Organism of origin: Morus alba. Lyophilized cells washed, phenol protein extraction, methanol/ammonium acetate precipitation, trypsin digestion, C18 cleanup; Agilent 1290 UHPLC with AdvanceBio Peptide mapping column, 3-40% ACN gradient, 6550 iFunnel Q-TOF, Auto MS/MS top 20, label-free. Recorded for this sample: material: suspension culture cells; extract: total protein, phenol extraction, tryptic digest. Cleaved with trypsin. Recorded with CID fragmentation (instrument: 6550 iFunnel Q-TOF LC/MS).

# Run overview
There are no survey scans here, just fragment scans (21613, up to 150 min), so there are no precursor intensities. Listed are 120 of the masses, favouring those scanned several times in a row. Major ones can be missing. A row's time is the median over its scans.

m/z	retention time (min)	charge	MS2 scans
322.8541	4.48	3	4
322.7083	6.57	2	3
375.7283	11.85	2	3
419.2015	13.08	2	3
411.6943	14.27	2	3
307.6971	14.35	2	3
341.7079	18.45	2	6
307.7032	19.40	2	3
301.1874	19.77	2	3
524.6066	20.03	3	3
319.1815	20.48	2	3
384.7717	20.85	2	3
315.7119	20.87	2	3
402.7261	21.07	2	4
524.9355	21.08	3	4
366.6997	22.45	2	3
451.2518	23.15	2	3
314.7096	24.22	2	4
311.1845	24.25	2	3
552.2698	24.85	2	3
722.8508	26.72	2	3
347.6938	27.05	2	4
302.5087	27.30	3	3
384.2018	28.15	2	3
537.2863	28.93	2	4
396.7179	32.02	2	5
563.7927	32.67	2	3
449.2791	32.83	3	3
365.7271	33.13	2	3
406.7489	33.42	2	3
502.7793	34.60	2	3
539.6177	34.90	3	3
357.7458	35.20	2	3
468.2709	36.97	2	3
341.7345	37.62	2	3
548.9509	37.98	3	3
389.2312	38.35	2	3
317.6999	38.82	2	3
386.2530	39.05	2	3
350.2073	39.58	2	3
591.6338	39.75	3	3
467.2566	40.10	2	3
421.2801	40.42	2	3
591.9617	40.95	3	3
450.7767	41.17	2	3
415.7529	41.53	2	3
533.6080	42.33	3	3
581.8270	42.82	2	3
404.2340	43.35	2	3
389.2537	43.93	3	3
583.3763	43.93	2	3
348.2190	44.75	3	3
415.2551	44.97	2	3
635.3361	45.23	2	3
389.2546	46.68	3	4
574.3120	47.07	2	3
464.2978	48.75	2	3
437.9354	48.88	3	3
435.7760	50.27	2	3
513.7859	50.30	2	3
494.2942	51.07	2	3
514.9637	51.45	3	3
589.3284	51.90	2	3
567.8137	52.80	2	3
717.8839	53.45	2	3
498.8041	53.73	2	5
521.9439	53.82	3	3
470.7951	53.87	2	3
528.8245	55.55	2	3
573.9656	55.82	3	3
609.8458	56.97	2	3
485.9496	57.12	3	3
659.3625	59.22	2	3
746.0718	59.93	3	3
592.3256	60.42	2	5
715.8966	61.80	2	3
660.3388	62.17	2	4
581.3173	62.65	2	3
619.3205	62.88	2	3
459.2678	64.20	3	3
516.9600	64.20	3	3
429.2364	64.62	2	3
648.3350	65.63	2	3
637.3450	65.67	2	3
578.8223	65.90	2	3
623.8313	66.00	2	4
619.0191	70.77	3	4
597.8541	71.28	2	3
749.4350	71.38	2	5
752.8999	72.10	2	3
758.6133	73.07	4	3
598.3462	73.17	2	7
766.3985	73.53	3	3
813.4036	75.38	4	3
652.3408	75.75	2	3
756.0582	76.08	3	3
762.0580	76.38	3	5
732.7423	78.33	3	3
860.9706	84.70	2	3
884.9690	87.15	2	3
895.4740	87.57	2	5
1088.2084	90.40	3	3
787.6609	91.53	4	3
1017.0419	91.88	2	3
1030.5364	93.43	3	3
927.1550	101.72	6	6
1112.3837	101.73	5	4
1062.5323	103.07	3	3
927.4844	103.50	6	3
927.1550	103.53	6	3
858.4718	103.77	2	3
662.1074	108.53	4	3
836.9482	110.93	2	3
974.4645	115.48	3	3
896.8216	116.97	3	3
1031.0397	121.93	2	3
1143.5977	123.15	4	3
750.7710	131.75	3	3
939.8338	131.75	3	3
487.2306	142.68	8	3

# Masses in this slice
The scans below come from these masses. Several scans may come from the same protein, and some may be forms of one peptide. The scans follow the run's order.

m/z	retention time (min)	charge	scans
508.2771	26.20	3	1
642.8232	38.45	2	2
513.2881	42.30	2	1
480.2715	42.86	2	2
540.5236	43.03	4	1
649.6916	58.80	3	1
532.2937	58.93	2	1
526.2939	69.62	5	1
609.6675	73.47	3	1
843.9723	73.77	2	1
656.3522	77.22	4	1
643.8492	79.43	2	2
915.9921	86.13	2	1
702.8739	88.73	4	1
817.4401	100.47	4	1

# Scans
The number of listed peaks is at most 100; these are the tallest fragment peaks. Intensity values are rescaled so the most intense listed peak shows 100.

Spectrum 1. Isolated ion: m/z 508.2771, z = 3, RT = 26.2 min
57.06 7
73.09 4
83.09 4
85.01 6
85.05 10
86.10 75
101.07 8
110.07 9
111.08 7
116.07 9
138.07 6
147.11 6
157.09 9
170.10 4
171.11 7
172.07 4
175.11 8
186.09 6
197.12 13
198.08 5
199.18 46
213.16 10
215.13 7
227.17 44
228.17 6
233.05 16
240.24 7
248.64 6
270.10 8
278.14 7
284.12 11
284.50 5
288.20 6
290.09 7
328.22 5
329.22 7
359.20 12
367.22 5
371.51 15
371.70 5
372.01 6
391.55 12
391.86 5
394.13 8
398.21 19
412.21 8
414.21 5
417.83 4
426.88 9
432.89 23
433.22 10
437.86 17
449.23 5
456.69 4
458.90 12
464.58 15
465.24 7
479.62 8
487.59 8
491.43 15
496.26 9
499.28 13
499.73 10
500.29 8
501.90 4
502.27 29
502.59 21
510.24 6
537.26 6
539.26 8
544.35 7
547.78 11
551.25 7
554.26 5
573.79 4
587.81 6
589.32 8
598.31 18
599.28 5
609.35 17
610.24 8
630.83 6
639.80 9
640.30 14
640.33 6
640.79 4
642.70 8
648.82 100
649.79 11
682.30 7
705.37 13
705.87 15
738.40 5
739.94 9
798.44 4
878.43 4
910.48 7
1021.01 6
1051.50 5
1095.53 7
Suggested sequence: ILTTGQNGELHPSR
ID confidence: highly likely, 90%
Source protein: Phenylalanine ammonia-lyase (PAL1, A0A0M4KXK5, Morus alba)
Assignments: 648.82 = y12++ | 86.10 = L/I immonium | 199.18 = a2 | 227.17 = b2 | 502.27 = p-H2O+++ | 502.59 = p-NH3+++ | 398.21 = y7++ | 609.35 = y5 | 640.30 = y12-NH3++ | 705.37 = y13++ | 547.78 = y10++ | 639.80 = y12-H2O++ | 496.26 = y4 | 539.26 = y10-NH3++ | 101.07 = Q immonium | 510.24 = y9-H2O++ | 186.09 = internal-GQ | 248.64 = y4++ | 328.22 = b3 | 738.40 = y6 | 172.07 = internal-NG

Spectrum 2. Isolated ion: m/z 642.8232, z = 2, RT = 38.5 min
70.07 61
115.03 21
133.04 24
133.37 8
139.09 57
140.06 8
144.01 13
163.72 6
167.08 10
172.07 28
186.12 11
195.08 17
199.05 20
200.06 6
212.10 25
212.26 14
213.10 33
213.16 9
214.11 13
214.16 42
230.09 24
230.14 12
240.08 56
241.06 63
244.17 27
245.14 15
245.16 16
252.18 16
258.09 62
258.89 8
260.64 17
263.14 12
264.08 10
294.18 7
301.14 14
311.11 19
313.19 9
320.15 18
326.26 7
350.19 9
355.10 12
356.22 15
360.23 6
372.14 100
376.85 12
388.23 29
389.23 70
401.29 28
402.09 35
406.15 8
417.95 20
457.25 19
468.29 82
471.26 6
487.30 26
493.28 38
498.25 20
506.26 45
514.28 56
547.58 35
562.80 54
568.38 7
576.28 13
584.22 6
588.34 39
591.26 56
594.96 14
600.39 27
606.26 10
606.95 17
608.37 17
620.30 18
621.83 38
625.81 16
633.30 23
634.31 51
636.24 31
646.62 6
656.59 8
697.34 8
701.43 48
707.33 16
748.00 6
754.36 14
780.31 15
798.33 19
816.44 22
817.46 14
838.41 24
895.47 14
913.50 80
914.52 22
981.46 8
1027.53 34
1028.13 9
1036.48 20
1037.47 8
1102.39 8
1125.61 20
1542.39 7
Suggested sequence: unknown

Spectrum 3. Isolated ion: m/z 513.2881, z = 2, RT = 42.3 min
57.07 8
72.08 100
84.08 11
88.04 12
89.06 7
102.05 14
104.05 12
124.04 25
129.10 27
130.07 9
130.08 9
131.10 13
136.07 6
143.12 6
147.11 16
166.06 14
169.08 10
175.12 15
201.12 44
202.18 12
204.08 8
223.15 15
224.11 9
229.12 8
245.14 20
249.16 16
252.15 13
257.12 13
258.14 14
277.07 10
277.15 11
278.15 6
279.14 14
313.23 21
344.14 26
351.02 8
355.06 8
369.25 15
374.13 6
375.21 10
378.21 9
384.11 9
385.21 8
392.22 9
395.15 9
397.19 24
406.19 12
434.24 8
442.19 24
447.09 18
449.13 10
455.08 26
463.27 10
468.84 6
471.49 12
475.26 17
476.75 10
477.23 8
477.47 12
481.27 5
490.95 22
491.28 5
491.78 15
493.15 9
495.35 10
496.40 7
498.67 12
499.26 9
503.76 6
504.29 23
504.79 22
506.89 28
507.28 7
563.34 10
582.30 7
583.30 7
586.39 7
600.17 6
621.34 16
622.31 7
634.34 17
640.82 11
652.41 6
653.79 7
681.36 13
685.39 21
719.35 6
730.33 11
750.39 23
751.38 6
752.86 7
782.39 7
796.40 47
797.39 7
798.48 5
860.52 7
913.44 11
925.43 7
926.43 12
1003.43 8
Suggested sequence: unidentified

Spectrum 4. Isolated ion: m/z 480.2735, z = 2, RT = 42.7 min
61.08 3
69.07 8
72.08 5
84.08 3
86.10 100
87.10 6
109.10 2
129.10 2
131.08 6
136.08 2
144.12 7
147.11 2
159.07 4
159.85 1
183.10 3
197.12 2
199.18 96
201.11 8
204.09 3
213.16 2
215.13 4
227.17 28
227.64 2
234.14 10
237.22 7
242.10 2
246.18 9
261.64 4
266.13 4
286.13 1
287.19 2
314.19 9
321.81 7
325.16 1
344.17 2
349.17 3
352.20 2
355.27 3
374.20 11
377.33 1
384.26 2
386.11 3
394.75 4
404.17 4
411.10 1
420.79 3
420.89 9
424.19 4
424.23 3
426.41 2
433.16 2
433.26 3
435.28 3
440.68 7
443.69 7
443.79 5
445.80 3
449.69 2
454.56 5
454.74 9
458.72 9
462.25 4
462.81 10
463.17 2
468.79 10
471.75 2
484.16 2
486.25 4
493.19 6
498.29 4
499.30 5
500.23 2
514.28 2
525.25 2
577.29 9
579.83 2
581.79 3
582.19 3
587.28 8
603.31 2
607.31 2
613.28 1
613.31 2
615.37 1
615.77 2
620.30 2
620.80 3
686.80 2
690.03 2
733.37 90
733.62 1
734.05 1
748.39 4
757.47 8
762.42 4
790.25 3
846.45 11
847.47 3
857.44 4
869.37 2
Suggested sequence: IIGVDLDSK
ID confidence: almost certain, 98%
Source protein: S-(hydroxymethyl)glutathione dehydrogenase (L484_015899, W9QX22, Morus notabilis)
Assignments: 86.10 = L/I immonium | 199.18 = a2 | 733.37 = y7 | 227.17 = b2 | 846.45 = y8 | 234.14 = y2 | 577.29 = y5 | 87.10 = L/I immonium isotope | 498.29 = b5 | 462.25 = y4 | 84.08 = K-NH3 immonium | 349.17 = y3

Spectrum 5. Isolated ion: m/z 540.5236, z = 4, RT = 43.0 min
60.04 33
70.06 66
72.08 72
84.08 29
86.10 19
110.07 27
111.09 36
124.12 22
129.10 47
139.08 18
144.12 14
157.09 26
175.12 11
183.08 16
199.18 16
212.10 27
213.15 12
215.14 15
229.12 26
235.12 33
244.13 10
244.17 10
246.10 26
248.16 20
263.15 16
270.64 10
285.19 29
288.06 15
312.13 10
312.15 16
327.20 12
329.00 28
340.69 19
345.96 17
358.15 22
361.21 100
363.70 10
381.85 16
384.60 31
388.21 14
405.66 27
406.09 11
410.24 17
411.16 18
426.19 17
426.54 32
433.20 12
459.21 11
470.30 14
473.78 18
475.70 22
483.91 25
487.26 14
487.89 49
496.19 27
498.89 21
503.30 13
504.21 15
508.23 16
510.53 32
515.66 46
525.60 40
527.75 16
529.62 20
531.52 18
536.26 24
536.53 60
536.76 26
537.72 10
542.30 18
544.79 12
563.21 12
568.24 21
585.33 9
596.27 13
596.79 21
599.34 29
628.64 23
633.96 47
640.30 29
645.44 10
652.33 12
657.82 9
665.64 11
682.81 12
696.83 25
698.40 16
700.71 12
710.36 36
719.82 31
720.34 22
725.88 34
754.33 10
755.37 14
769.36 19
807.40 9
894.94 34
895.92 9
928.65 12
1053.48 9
Suggested sequence: KLEDIVPSSHNCDVPHVNR
ID confidence: highly likely, 95%
Source protein: Eukaryotic translation initiation factor 5A (L484_013212, W9S3D3, Morus notabilis)
Assignments: 361.21 = y6++ | 72.08 = V immonium | 70.06 = P immonium | 487.89 = y13+++ | 894.94 = y16++ | 60.04 = S immonium | 235.12 = b4-NH3++ | 719.82 = b13++ | 599.34 = b5 | 110.07 = H immonium | 536.26 = p-NH3++++ | 769.36 = b14++ | 86.10 = L/I immonium | 312.15 = internal-DVP | 263.15 = y4++ | 698.40 = b6 | 544.79 = b10-H2O++ | 682.81 = y12++ | 175.12 = y1 | 312.13 = internal-SSH | 1053.48 = y9

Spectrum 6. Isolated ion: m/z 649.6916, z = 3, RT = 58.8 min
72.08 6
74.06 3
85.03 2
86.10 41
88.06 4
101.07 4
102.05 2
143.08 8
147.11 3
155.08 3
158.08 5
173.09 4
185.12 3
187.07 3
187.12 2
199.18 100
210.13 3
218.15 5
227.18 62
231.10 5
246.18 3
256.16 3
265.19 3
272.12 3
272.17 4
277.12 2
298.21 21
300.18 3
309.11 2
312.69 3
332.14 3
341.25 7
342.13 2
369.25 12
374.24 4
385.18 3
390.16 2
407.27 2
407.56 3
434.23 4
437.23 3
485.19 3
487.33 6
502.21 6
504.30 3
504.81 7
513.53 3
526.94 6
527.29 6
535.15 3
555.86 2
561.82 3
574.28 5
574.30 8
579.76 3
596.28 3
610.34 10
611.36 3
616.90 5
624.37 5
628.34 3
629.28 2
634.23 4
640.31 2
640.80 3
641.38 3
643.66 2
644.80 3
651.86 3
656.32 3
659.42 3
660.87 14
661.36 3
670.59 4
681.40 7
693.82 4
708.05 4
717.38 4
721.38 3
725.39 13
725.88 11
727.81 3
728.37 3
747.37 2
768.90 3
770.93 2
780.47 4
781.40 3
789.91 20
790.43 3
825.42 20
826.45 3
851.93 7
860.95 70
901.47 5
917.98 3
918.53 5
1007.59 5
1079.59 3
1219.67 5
Suggested sequence: LIAAEETPDGGLVGHLQVK
ID confidence: almost certain, 99%
Source protein: alpha-D-xyloside xylohydrolase (L484_014667, W9SB70, Morus notabilis)
Assignments: 199.18 = a2 | 860.95 = y17++ | 227.18 = b2 | 86.10 = L/I immonium | 298.21 = b3 | 789.91 = y15++ | 825.42 = b8 | 660.87 = y13++ | 725.39 = y14++ | 369.25 = b4 | 610.34 = y12++ | 574.30 = y17+++ | 143.08 = internal-AA | 341.25 = a4 | 681.40 = y6 | 851.93 = y17-H2O++ | 72.08 = V immonium | 487.33 = y4 | 231.10 = internal-ET | 1007.59 = y10 | 1219.67 = y12 | 624.37 = y5 | 374.24 = y3 | 780.47 = y7 | 561.82 = y11++ | 504.30 = y10++ | 781.40 = y15-NH3++ | 651.86 = y13-H2O++ | 312.69 = y5++ | 246.18 = y2 | 147.11 = y1 | 256.16 = internal-IAA | 728.37 = b7 | 102.05 = E immonium

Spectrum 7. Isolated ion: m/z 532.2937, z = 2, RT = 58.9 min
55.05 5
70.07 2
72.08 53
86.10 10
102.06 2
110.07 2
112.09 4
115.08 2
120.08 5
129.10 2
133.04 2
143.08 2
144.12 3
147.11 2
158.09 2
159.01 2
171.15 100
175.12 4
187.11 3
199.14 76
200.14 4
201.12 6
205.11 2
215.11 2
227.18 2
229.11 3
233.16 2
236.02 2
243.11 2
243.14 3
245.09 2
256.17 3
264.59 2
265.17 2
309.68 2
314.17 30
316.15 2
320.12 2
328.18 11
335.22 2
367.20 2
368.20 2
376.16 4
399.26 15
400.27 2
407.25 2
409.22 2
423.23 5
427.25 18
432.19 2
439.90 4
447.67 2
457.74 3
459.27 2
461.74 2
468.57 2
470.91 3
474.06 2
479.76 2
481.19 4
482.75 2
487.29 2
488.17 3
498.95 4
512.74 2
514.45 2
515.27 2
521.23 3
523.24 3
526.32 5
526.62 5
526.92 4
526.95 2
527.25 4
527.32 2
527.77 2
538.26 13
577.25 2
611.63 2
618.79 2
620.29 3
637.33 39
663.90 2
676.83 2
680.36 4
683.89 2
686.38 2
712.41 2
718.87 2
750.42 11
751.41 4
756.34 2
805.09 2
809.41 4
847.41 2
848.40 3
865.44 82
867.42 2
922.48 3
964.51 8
Suggested sequence: VVDIVDTFR
ID confidence: almost certain, 99%
Source protein: Translationally-controlled tumor protein homolog (L484_023512, W9RVE9, Morus notabilis)
Assignments: 171.15 = a2 | 865.44 = y7 | 199.14 = b2 | 72.08 = V immonium | 637.33 = y5 | 314.17 = b3 | 427.25 = b4 | 538.26 = y4 | 750.42 = y6 | 328.18 = internal-VDI | 86.10 = L/I immonium | 964.51 = y8 | 120.08 = F immonium | 526.32 = b5 | 423.23 = y3 | 175.12 = y1 | 112.09 = R-NH3 immonium | 521.23 = y4-NH3 | 620.29 = y5-NH3 | 316.15 = internal-VDT | 158.09 = y1-NH3 | 482.75 = y8++ | 367.20 = y6-NH3++

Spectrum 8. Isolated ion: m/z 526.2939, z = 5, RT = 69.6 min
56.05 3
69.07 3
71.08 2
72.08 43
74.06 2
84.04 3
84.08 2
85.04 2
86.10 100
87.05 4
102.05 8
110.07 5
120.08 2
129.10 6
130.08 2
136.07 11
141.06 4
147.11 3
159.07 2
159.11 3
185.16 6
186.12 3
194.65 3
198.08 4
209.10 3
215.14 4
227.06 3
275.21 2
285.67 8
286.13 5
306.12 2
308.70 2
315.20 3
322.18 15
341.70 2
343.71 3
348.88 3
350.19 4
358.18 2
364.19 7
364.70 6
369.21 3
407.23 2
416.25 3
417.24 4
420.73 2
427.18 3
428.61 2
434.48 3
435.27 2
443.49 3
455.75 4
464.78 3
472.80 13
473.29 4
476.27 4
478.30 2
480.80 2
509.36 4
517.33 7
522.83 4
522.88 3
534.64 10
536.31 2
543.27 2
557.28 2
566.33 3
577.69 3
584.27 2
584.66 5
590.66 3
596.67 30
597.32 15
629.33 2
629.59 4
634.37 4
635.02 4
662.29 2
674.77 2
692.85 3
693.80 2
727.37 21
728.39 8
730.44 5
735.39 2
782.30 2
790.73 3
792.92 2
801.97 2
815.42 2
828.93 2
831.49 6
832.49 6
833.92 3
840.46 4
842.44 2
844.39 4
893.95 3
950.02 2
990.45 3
Suggested sequence: LAHLYEIGEDKDLSVLTNVELKK
ID confidence: almost certain, 99%
Source protein: Lysosomal alpha-mannosidase (L484_008686, W9R0K3, Morus notabilis)
Assignments: 86.10 = L/I immonium | 72.08 = V immonium | 596.67 = y16+++ | 727.37 = b6 | 322.18 = b3 | 472.80 = y8++ | 136.07 = Y immonium | 534.64 = y14+++ | 364.19 = b6++ | 517.33 = y4 | 832.49 = y7 isotope | 831.49 = y7 | 110.07 = H immonium | 730.44 = y6 | 215.14 = internal-LT | 840.46 = b7 | 634.37 = y17+++ | 87.05 = N immonium | 147.11 = y1 | 416.25 = y7++ | 209.10 = internal-AH | 522.88 = p-NH3^5 | 84.04 = E-H2O immonium | 833.92 = b15-NH3++ | 692.85 = b12++ | 194.65 = y3++ | 308.70 = y5++ | 130.08 = y1-NH3 | 842.44 = b15++ | 275.21 = y2 | 435.27 = b4 | 74.06 = y1++ | 420.73 = b7++

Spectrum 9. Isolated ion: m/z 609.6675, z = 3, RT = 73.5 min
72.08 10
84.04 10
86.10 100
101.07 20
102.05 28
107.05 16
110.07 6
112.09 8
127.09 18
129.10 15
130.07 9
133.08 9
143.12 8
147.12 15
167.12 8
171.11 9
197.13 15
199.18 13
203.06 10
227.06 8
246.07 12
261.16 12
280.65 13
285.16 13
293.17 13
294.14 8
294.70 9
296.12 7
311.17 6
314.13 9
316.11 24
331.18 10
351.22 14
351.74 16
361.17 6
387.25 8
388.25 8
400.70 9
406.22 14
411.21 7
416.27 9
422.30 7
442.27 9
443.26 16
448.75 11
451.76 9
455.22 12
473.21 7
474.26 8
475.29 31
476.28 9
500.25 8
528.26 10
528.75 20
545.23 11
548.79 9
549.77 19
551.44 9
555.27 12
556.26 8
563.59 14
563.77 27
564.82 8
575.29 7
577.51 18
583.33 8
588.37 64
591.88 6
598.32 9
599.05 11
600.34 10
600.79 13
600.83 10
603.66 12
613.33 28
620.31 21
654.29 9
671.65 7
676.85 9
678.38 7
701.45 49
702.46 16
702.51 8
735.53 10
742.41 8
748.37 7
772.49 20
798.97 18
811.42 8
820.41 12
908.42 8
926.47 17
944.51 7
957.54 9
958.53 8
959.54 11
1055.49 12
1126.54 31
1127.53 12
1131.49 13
Suggested sequence: DDLRLPTDEALLSQIK
ID confidence: almost certain, 99%
Source protein: Eukaryotic translation initiation factor 5A (L484_013212, W9S3D3, Morus notabilis)
Assignments: 86.10 = L/I immonium | 588.37 = y5 | 701.45 = y6 | 1126.54 = b10 | 475.29 = y4 | 102.05 = E immonium | 613.33 = b5 | 563.77 = b10++ | 620.31 = b11++ | 772.49 = y7 | 798.97 = y14++ | 926.47 = b8 | 147.12 = y1 | 406.22 = b7++ | 455.22 = b8-NH3++ | 603.66 = p-H2O+++ | 1055.49 = b9 | 555.27 = b10-NH3++ | 528.26 = b9++ | 676.85 = b12++ | 314.13 = internal-PTD | 442.27 = y8-H2O++ | 112.09 = R-NH3 immonium | 811.42 = b7 | 388.25 = y3 | 500.25 = b4 | 296.12 = internal-PTD-H2O

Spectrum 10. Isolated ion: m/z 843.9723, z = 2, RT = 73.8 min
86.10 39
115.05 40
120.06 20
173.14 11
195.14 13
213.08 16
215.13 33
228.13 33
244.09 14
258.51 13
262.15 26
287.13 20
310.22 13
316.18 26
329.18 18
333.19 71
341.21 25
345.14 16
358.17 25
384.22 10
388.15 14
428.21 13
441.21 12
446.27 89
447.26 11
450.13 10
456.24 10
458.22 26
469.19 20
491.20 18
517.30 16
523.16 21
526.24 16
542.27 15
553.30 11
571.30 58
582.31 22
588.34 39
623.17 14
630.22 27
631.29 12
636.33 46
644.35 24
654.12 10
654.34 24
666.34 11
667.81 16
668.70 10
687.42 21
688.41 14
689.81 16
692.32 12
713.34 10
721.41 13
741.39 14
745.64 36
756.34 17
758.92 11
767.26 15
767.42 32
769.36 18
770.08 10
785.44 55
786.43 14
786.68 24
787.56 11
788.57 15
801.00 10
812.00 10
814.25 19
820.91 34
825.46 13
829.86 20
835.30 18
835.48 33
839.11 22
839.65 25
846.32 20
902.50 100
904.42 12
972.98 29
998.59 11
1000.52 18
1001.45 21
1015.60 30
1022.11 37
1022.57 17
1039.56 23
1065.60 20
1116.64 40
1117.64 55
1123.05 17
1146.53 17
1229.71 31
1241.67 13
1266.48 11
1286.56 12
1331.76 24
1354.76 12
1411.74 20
Suggested sequence: LGGETLTISQVAAIASR
ID confidence: almost certain, 99%
Source protein: Phenylalanine ammonia-lyase (PAL1, A0A0M4KXK5, Morus alba)
Assignments: 902.50 = y9 | 446.27 = y4 | 333.19 = y3 | 571.30 = b6 | 785.44 = b8 | 1116.64 = y11 | 588.34 = y6 | 86.10 = L/I immonium | 228.13 = b3 | 767.42 = b8-H2O | 1229.71 = y12 | 1015.60 = y10 | 458.22 = b5 | 262.15 = y2 | 654.34 = b7-H2O | 687.42 = y7 | 329.18 = internal-ISQ | 1000.52 = b10 | 345.14 = internal-GGET | 517.30 = y5 | 244.09 = internal-GGE | 721.41 = y14-H2O++ | 1241.67 = b13 | 1354.76 = b14 | 758.92 = y15++ | 553.30 = b6-H2O

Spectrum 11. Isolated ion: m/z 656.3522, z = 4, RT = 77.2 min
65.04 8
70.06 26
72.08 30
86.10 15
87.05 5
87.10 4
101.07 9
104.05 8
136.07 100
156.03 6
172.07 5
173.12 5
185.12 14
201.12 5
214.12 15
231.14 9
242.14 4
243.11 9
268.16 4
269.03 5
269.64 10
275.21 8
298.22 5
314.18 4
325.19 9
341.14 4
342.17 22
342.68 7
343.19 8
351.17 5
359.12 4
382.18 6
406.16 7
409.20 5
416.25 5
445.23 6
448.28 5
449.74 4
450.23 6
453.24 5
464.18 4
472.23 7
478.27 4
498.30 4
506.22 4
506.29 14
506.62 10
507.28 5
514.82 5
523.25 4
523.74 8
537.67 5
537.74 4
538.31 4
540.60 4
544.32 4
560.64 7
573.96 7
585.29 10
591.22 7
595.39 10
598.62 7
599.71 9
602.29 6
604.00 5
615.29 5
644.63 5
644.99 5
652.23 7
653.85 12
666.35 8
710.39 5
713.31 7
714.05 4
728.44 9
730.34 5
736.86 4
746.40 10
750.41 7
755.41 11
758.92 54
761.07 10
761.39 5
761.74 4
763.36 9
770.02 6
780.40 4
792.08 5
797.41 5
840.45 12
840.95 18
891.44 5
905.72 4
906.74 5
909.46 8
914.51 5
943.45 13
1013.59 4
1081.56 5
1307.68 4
Suggested sequence: VNQPVAGNYYPLNLGIYIQDDKK
ID confidence: highly likely, 90%
Source protein: Lysosomal alpha-mannosidase (L484_008686, W9R0K3, Morus notabilis)
Assignments: 136.07 = Y immonium | 758.92 = y13++ | 72.08 = V immonium | 70.06 = P immonium | 342.17 = b3 | 840.95 = y14++ isotope | 214.12 = b2 | 86.10 = L/I immonium | 506.29 = y13+++ | 943.45 = b9 | 840.45 = y14++ | 653.85 = y11++ | 761.07 = y20+++ | 746.40 = y6 | 101.07 = Q immonium | 325.19 = internal-QPV | 763.36 = b8-NH3 | 909.46 = y7 | 666.35 = b7 | 275.21 = y2 | 750.41 = y13-NH3++ | 560.64 = y14+++ | 602.29 = internal-PVAGNY | 172.07 = internal-GN | 710.39 = y12++ | 891.44 = y7-H2O | 359.12 = internal-QDD | 780.40 = b8 | 314.18 = a3 | 538.31 = b5

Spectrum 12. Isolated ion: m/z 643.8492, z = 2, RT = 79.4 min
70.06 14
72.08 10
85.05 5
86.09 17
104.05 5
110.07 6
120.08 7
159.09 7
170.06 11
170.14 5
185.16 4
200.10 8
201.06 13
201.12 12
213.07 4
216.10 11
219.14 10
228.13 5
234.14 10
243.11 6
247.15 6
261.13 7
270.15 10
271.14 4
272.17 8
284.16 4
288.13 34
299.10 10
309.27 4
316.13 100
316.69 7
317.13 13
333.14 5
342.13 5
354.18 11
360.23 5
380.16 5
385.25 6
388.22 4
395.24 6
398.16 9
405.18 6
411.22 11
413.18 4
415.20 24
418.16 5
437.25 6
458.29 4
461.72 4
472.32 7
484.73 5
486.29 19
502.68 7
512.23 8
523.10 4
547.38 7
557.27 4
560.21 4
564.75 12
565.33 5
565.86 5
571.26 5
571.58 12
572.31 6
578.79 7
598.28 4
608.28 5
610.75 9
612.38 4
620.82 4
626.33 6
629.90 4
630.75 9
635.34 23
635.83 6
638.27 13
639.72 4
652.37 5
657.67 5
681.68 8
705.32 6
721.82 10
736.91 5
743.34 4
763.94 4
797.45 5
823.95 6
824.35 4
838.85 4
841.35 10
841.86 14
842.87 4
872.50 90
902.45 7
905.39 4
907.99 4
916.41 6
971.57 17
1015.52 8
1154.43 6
Suggested sequence: WEVPYNLLPR
ID confidence: almost certain, 99%
Source protein: alpha-D-xyloside xylohydrolase (L484_014667, W9SB70, Morus notabilis)
Assignments: 316.13 = b2 | 872.50 = y7 | 288.13 = a2 | 415.20 = b3 | 635.34 = p-NH3++ | 486.29 = y8++ | 86.09 = L/I immonium | 971.57 = y8 | 70.06 = P immonium | 72.08 = V immonium | 1015.52 = b8 | 272.17 = y2 | 902.45 = b7 | 612.38 = y5 | 388.22 = y6++

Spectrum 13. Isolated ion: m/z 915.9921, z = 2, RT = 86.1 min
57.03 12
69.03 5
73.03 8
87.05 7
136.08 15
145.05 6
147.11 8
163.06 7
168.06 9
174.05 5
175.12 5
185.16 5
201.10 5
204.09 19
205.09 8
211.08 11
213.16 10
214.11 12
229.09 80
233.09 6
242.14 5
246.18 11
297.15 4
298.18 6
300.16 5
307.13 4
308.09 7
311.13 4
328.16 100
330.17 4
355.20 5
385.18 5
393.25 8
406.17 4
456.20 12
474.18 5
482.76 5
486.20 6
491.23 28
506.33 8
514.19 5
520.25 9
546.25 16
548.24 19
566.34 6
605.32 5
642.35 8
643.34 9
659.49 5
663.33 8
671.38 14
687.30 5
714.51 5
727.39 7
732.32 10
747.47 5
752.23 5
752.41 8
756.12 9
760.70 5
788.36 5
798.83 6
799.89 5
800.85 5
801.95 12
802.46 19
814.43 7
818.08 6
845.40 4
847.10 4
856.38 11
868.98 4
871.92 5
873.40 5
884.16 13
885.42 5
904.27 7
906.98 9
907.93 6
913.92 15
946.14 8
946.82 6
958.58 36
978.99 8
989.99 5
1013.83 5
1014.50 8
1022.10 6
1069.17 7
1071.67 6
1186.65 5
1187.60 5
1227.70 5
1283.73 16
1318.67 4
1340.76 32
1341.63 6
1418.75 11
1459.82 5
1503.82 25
Suggested sequence: NNVYGPDIPNLQLFVK
ID confidence: almost certain, 99%
Source protein: alpha-D-xyloside xylohydrolase (L484_014667, W9SB70, Morus notabilis)
Assignments: 328.16 = b3 | 229.09 = b2 | 958.58 = y8 | 1340.76 = y12 | 491.23 = b4 | 1503.82 = y13 | 802.46 = y14++ isotope | 548.24 = b5 | 1283.73 = y11 | 136.08 = Y immonium | 801.95 = y14++ | 211.08 = b2-H2O | 246.18 = y2 | 856.38 = b8-NH3 | 520.25 = a5 | 906.98 = p-H2O++ | 752.41 = y13++ | 506.33 = y4 | 393.25 = y3 | 1071.67 = y9 | 201.10 = a2 | 747.47 = y6 | 873.40 = b8 | 311.13 = b3-NH3

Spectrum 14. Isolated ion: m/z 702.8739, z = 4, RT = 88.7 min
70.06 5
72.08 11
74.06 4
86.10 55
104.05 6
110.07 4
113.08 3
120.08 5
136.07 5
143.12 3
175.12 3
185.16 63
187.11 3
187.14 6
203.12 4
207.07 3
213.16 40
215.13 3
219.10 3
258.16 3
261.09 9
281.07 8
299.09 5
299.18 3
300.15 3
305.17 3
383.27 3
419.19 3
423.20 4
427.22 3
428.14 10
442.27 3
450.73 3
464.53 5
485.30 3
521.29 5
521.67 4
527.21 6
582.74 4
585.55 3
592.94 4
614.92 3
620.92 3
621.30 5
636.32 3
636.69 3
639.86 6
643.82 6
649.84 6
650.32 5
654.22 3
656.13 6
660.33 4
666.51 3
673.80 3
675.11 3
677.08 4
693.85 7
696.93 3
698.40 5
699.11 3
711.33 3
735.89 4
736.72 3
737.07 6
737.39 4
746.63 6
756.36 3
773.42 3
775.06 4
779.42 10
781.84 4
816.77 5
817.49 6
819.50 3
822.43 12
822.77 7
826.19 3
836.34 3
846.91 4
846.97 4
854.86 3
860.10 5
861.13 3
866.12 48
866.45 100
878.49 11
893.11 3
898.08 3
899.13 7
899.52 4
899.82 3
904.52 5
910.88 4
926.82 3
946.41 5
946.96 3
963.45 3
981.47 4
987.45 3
Suggested sequence: LVMEQDPFRPLVLGGDHSISFPVVR
ID confidence: highly likely, 85%
Source protein: arginase (L484_025588, W9RJ66, Morus notabilis)
Assignments: 866.45 = y23+++ isotope | 185.16 = a2 | 86.10 = L/I immonium | 866.12 = y23+++ | 213.16 = b2 | 822.43 = y22+++ | 72.08 = V immonium | 779.42 = y21+++ | 899.13 = y24+++ | 104.05 = M immonium | 817.49 = y7 | 649.84 = y23++++ | 521.29 = y9++ | 904.52 = y8 | 698.40 = y19+++ | 120.08 = F immonium | 70.06 = P immonium | 110.07 = H immonium | 846.97 = y16++ | 175.12 = y1 | 736.72 = y20+++

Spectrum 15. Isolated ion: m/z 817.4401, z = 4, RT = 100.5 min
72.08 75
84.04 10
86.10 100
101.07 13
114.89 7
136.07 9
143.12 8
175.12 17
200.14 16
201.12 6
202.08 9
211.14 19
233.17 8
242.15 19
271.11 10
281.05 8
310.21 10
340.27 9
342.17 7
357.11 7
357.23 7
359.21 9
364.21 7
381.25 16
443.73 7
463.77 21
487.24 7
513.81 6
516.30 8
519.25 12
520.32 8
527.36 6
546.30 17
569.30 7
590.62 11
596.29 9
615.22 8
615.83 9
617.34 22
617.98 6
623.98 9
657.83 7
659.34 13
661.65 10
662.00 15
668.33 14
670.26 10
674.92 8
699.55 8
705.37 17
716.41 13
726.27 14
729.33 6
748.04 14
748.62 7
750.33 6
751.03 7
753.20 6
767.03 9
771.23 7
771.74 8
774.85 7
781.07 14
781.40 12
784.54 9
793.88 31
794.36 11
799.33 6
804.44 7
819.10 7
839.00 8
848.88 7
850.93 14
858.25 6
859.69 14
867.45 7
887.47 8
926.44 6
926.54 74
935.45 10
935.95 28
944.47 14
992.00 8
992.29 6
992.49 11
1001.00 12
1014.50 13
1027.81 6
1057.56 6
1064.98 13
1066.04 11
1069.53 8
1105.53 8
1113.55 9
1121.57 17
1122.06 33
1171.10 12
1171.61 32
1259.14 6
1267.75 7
Suggested sequence: GGLVHPHTSVEDLDELSTLLQVPLVAGTVNR
ID confidence: highly likely, 90%
Source protein: Eukaryotic translation initiation factor 6 (EIF6, W9RQ79, Morus notabilis)
Assignments: 86.10 = L/I immonium | 72.08 = V immonium | 926.54 = y9 | 793.88 = b15++ | 617.34 = y6 | 463.77 = y9++ | 211.14 = internal-PL | 242.15 = internal-LQ | 1121.57 = b21++ | 705.37 = b20+++ | 546.30 = y5 | 175.12 = y1 | 200.14 = a3 | 381.25 = internal-PLVA | 944.47 = b18++ | 748.04 = b21+++ | 781.07 = b22+++ | 716.41 = y7 | 101.07 = Q immonium | 1001.00 = b19++ | 1171.10 = b22++ | 781.40 = b8-H2O | 935.45 = b18-H2O++ | 84.04 = E-H2O immonium | 310.21 = internal-VPL | 596.29 = b17+++ | 992.00 = b19-H2O++ | 443.73 = b9++ | 1057.56 = b20++

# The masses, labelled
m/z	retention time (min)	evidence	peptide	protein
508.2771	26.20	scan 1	ILTTGQNGELHPSR	PAL1
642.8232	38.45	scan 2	not assigned	-
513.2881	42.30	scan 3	not assigned	-
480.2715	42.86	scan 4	IIGVDLDSK	S-(hydroxymethyl)glutathione dehydrogenase (W9QX22)
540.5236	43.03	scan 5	KLEDIVPSSHNCDVPHVNR	Eukaryotic translation initiation factor 5A (W9S3D3)
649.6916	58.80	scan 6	LIAAEETPDGGLVGHLQVK	alpha-D-xyloside xylohydrolase (W9SB70)
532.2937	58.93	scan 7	VVDIVDTFR	Translationally-controlled tumor protein homolog (W9RVE9)
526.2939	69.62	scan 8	LAHLYEIGEDKDLSVLTNVELKK	Lysosomal alpha-mannosidase (W9R0K3)
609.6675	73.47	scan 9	DDLRLPTDEALLSQIK	Eukaryotic translation initiation factor 5A (W9S3D3)
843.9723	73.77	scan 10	LGGETLTISQVAAIASR	PAL1
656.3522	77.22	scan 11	VNQPVAGNYYPLNLGIYIQDDKK	Lysosomal alpha-mannosidase (W9R0K3)
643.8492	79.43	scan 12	WEVPYNLLPR	alpha-D-xyloside xylohydrolase (W9SB70)
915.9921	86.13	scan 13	NNVYGPDIPNLQLFVK	alpha-D-xyloside xylohydrolase (W9SB70)
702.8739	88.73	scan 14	LVMEQDPFRPLVLGGDHSISFPVVR	arginase (W9RJ66)
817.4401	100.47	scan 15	GGLVHPHTSVEDLDELSTLLQVPLVAGTVNR	EIF6

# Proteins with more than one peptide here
- Scans 1 and 10: 2 peptides of Phenylalanine ammonia-lyase (PAL1, A0A0M4KXK5, Morus alba). These scans cover residues 64-80 and 553-566 of its 722 residues.
- Scans 5 and 9: 2 peptides of Eukaryotic translation initiation factor 5A (L484_013212, W9S3D3, Morus notabilis). These scans cover residues 70-88 and 113-128 of its 160 residues.
- Scans 6, 12 and 13: 3 peptides of alpha-D-xyloside xylohydrolase (L484_014667, W9SB70, Morus notabilis). These scans cover residues 40-58, 61-76 and 95-104 of its 932 residues.
- Scans 8 and 11: 2 peptides of Lysosomal alpha-mannosidase (L484_008686, W9R0K3, Morus notabilis). These scans cover residues 644-666 and 800-822 of its 901 residues.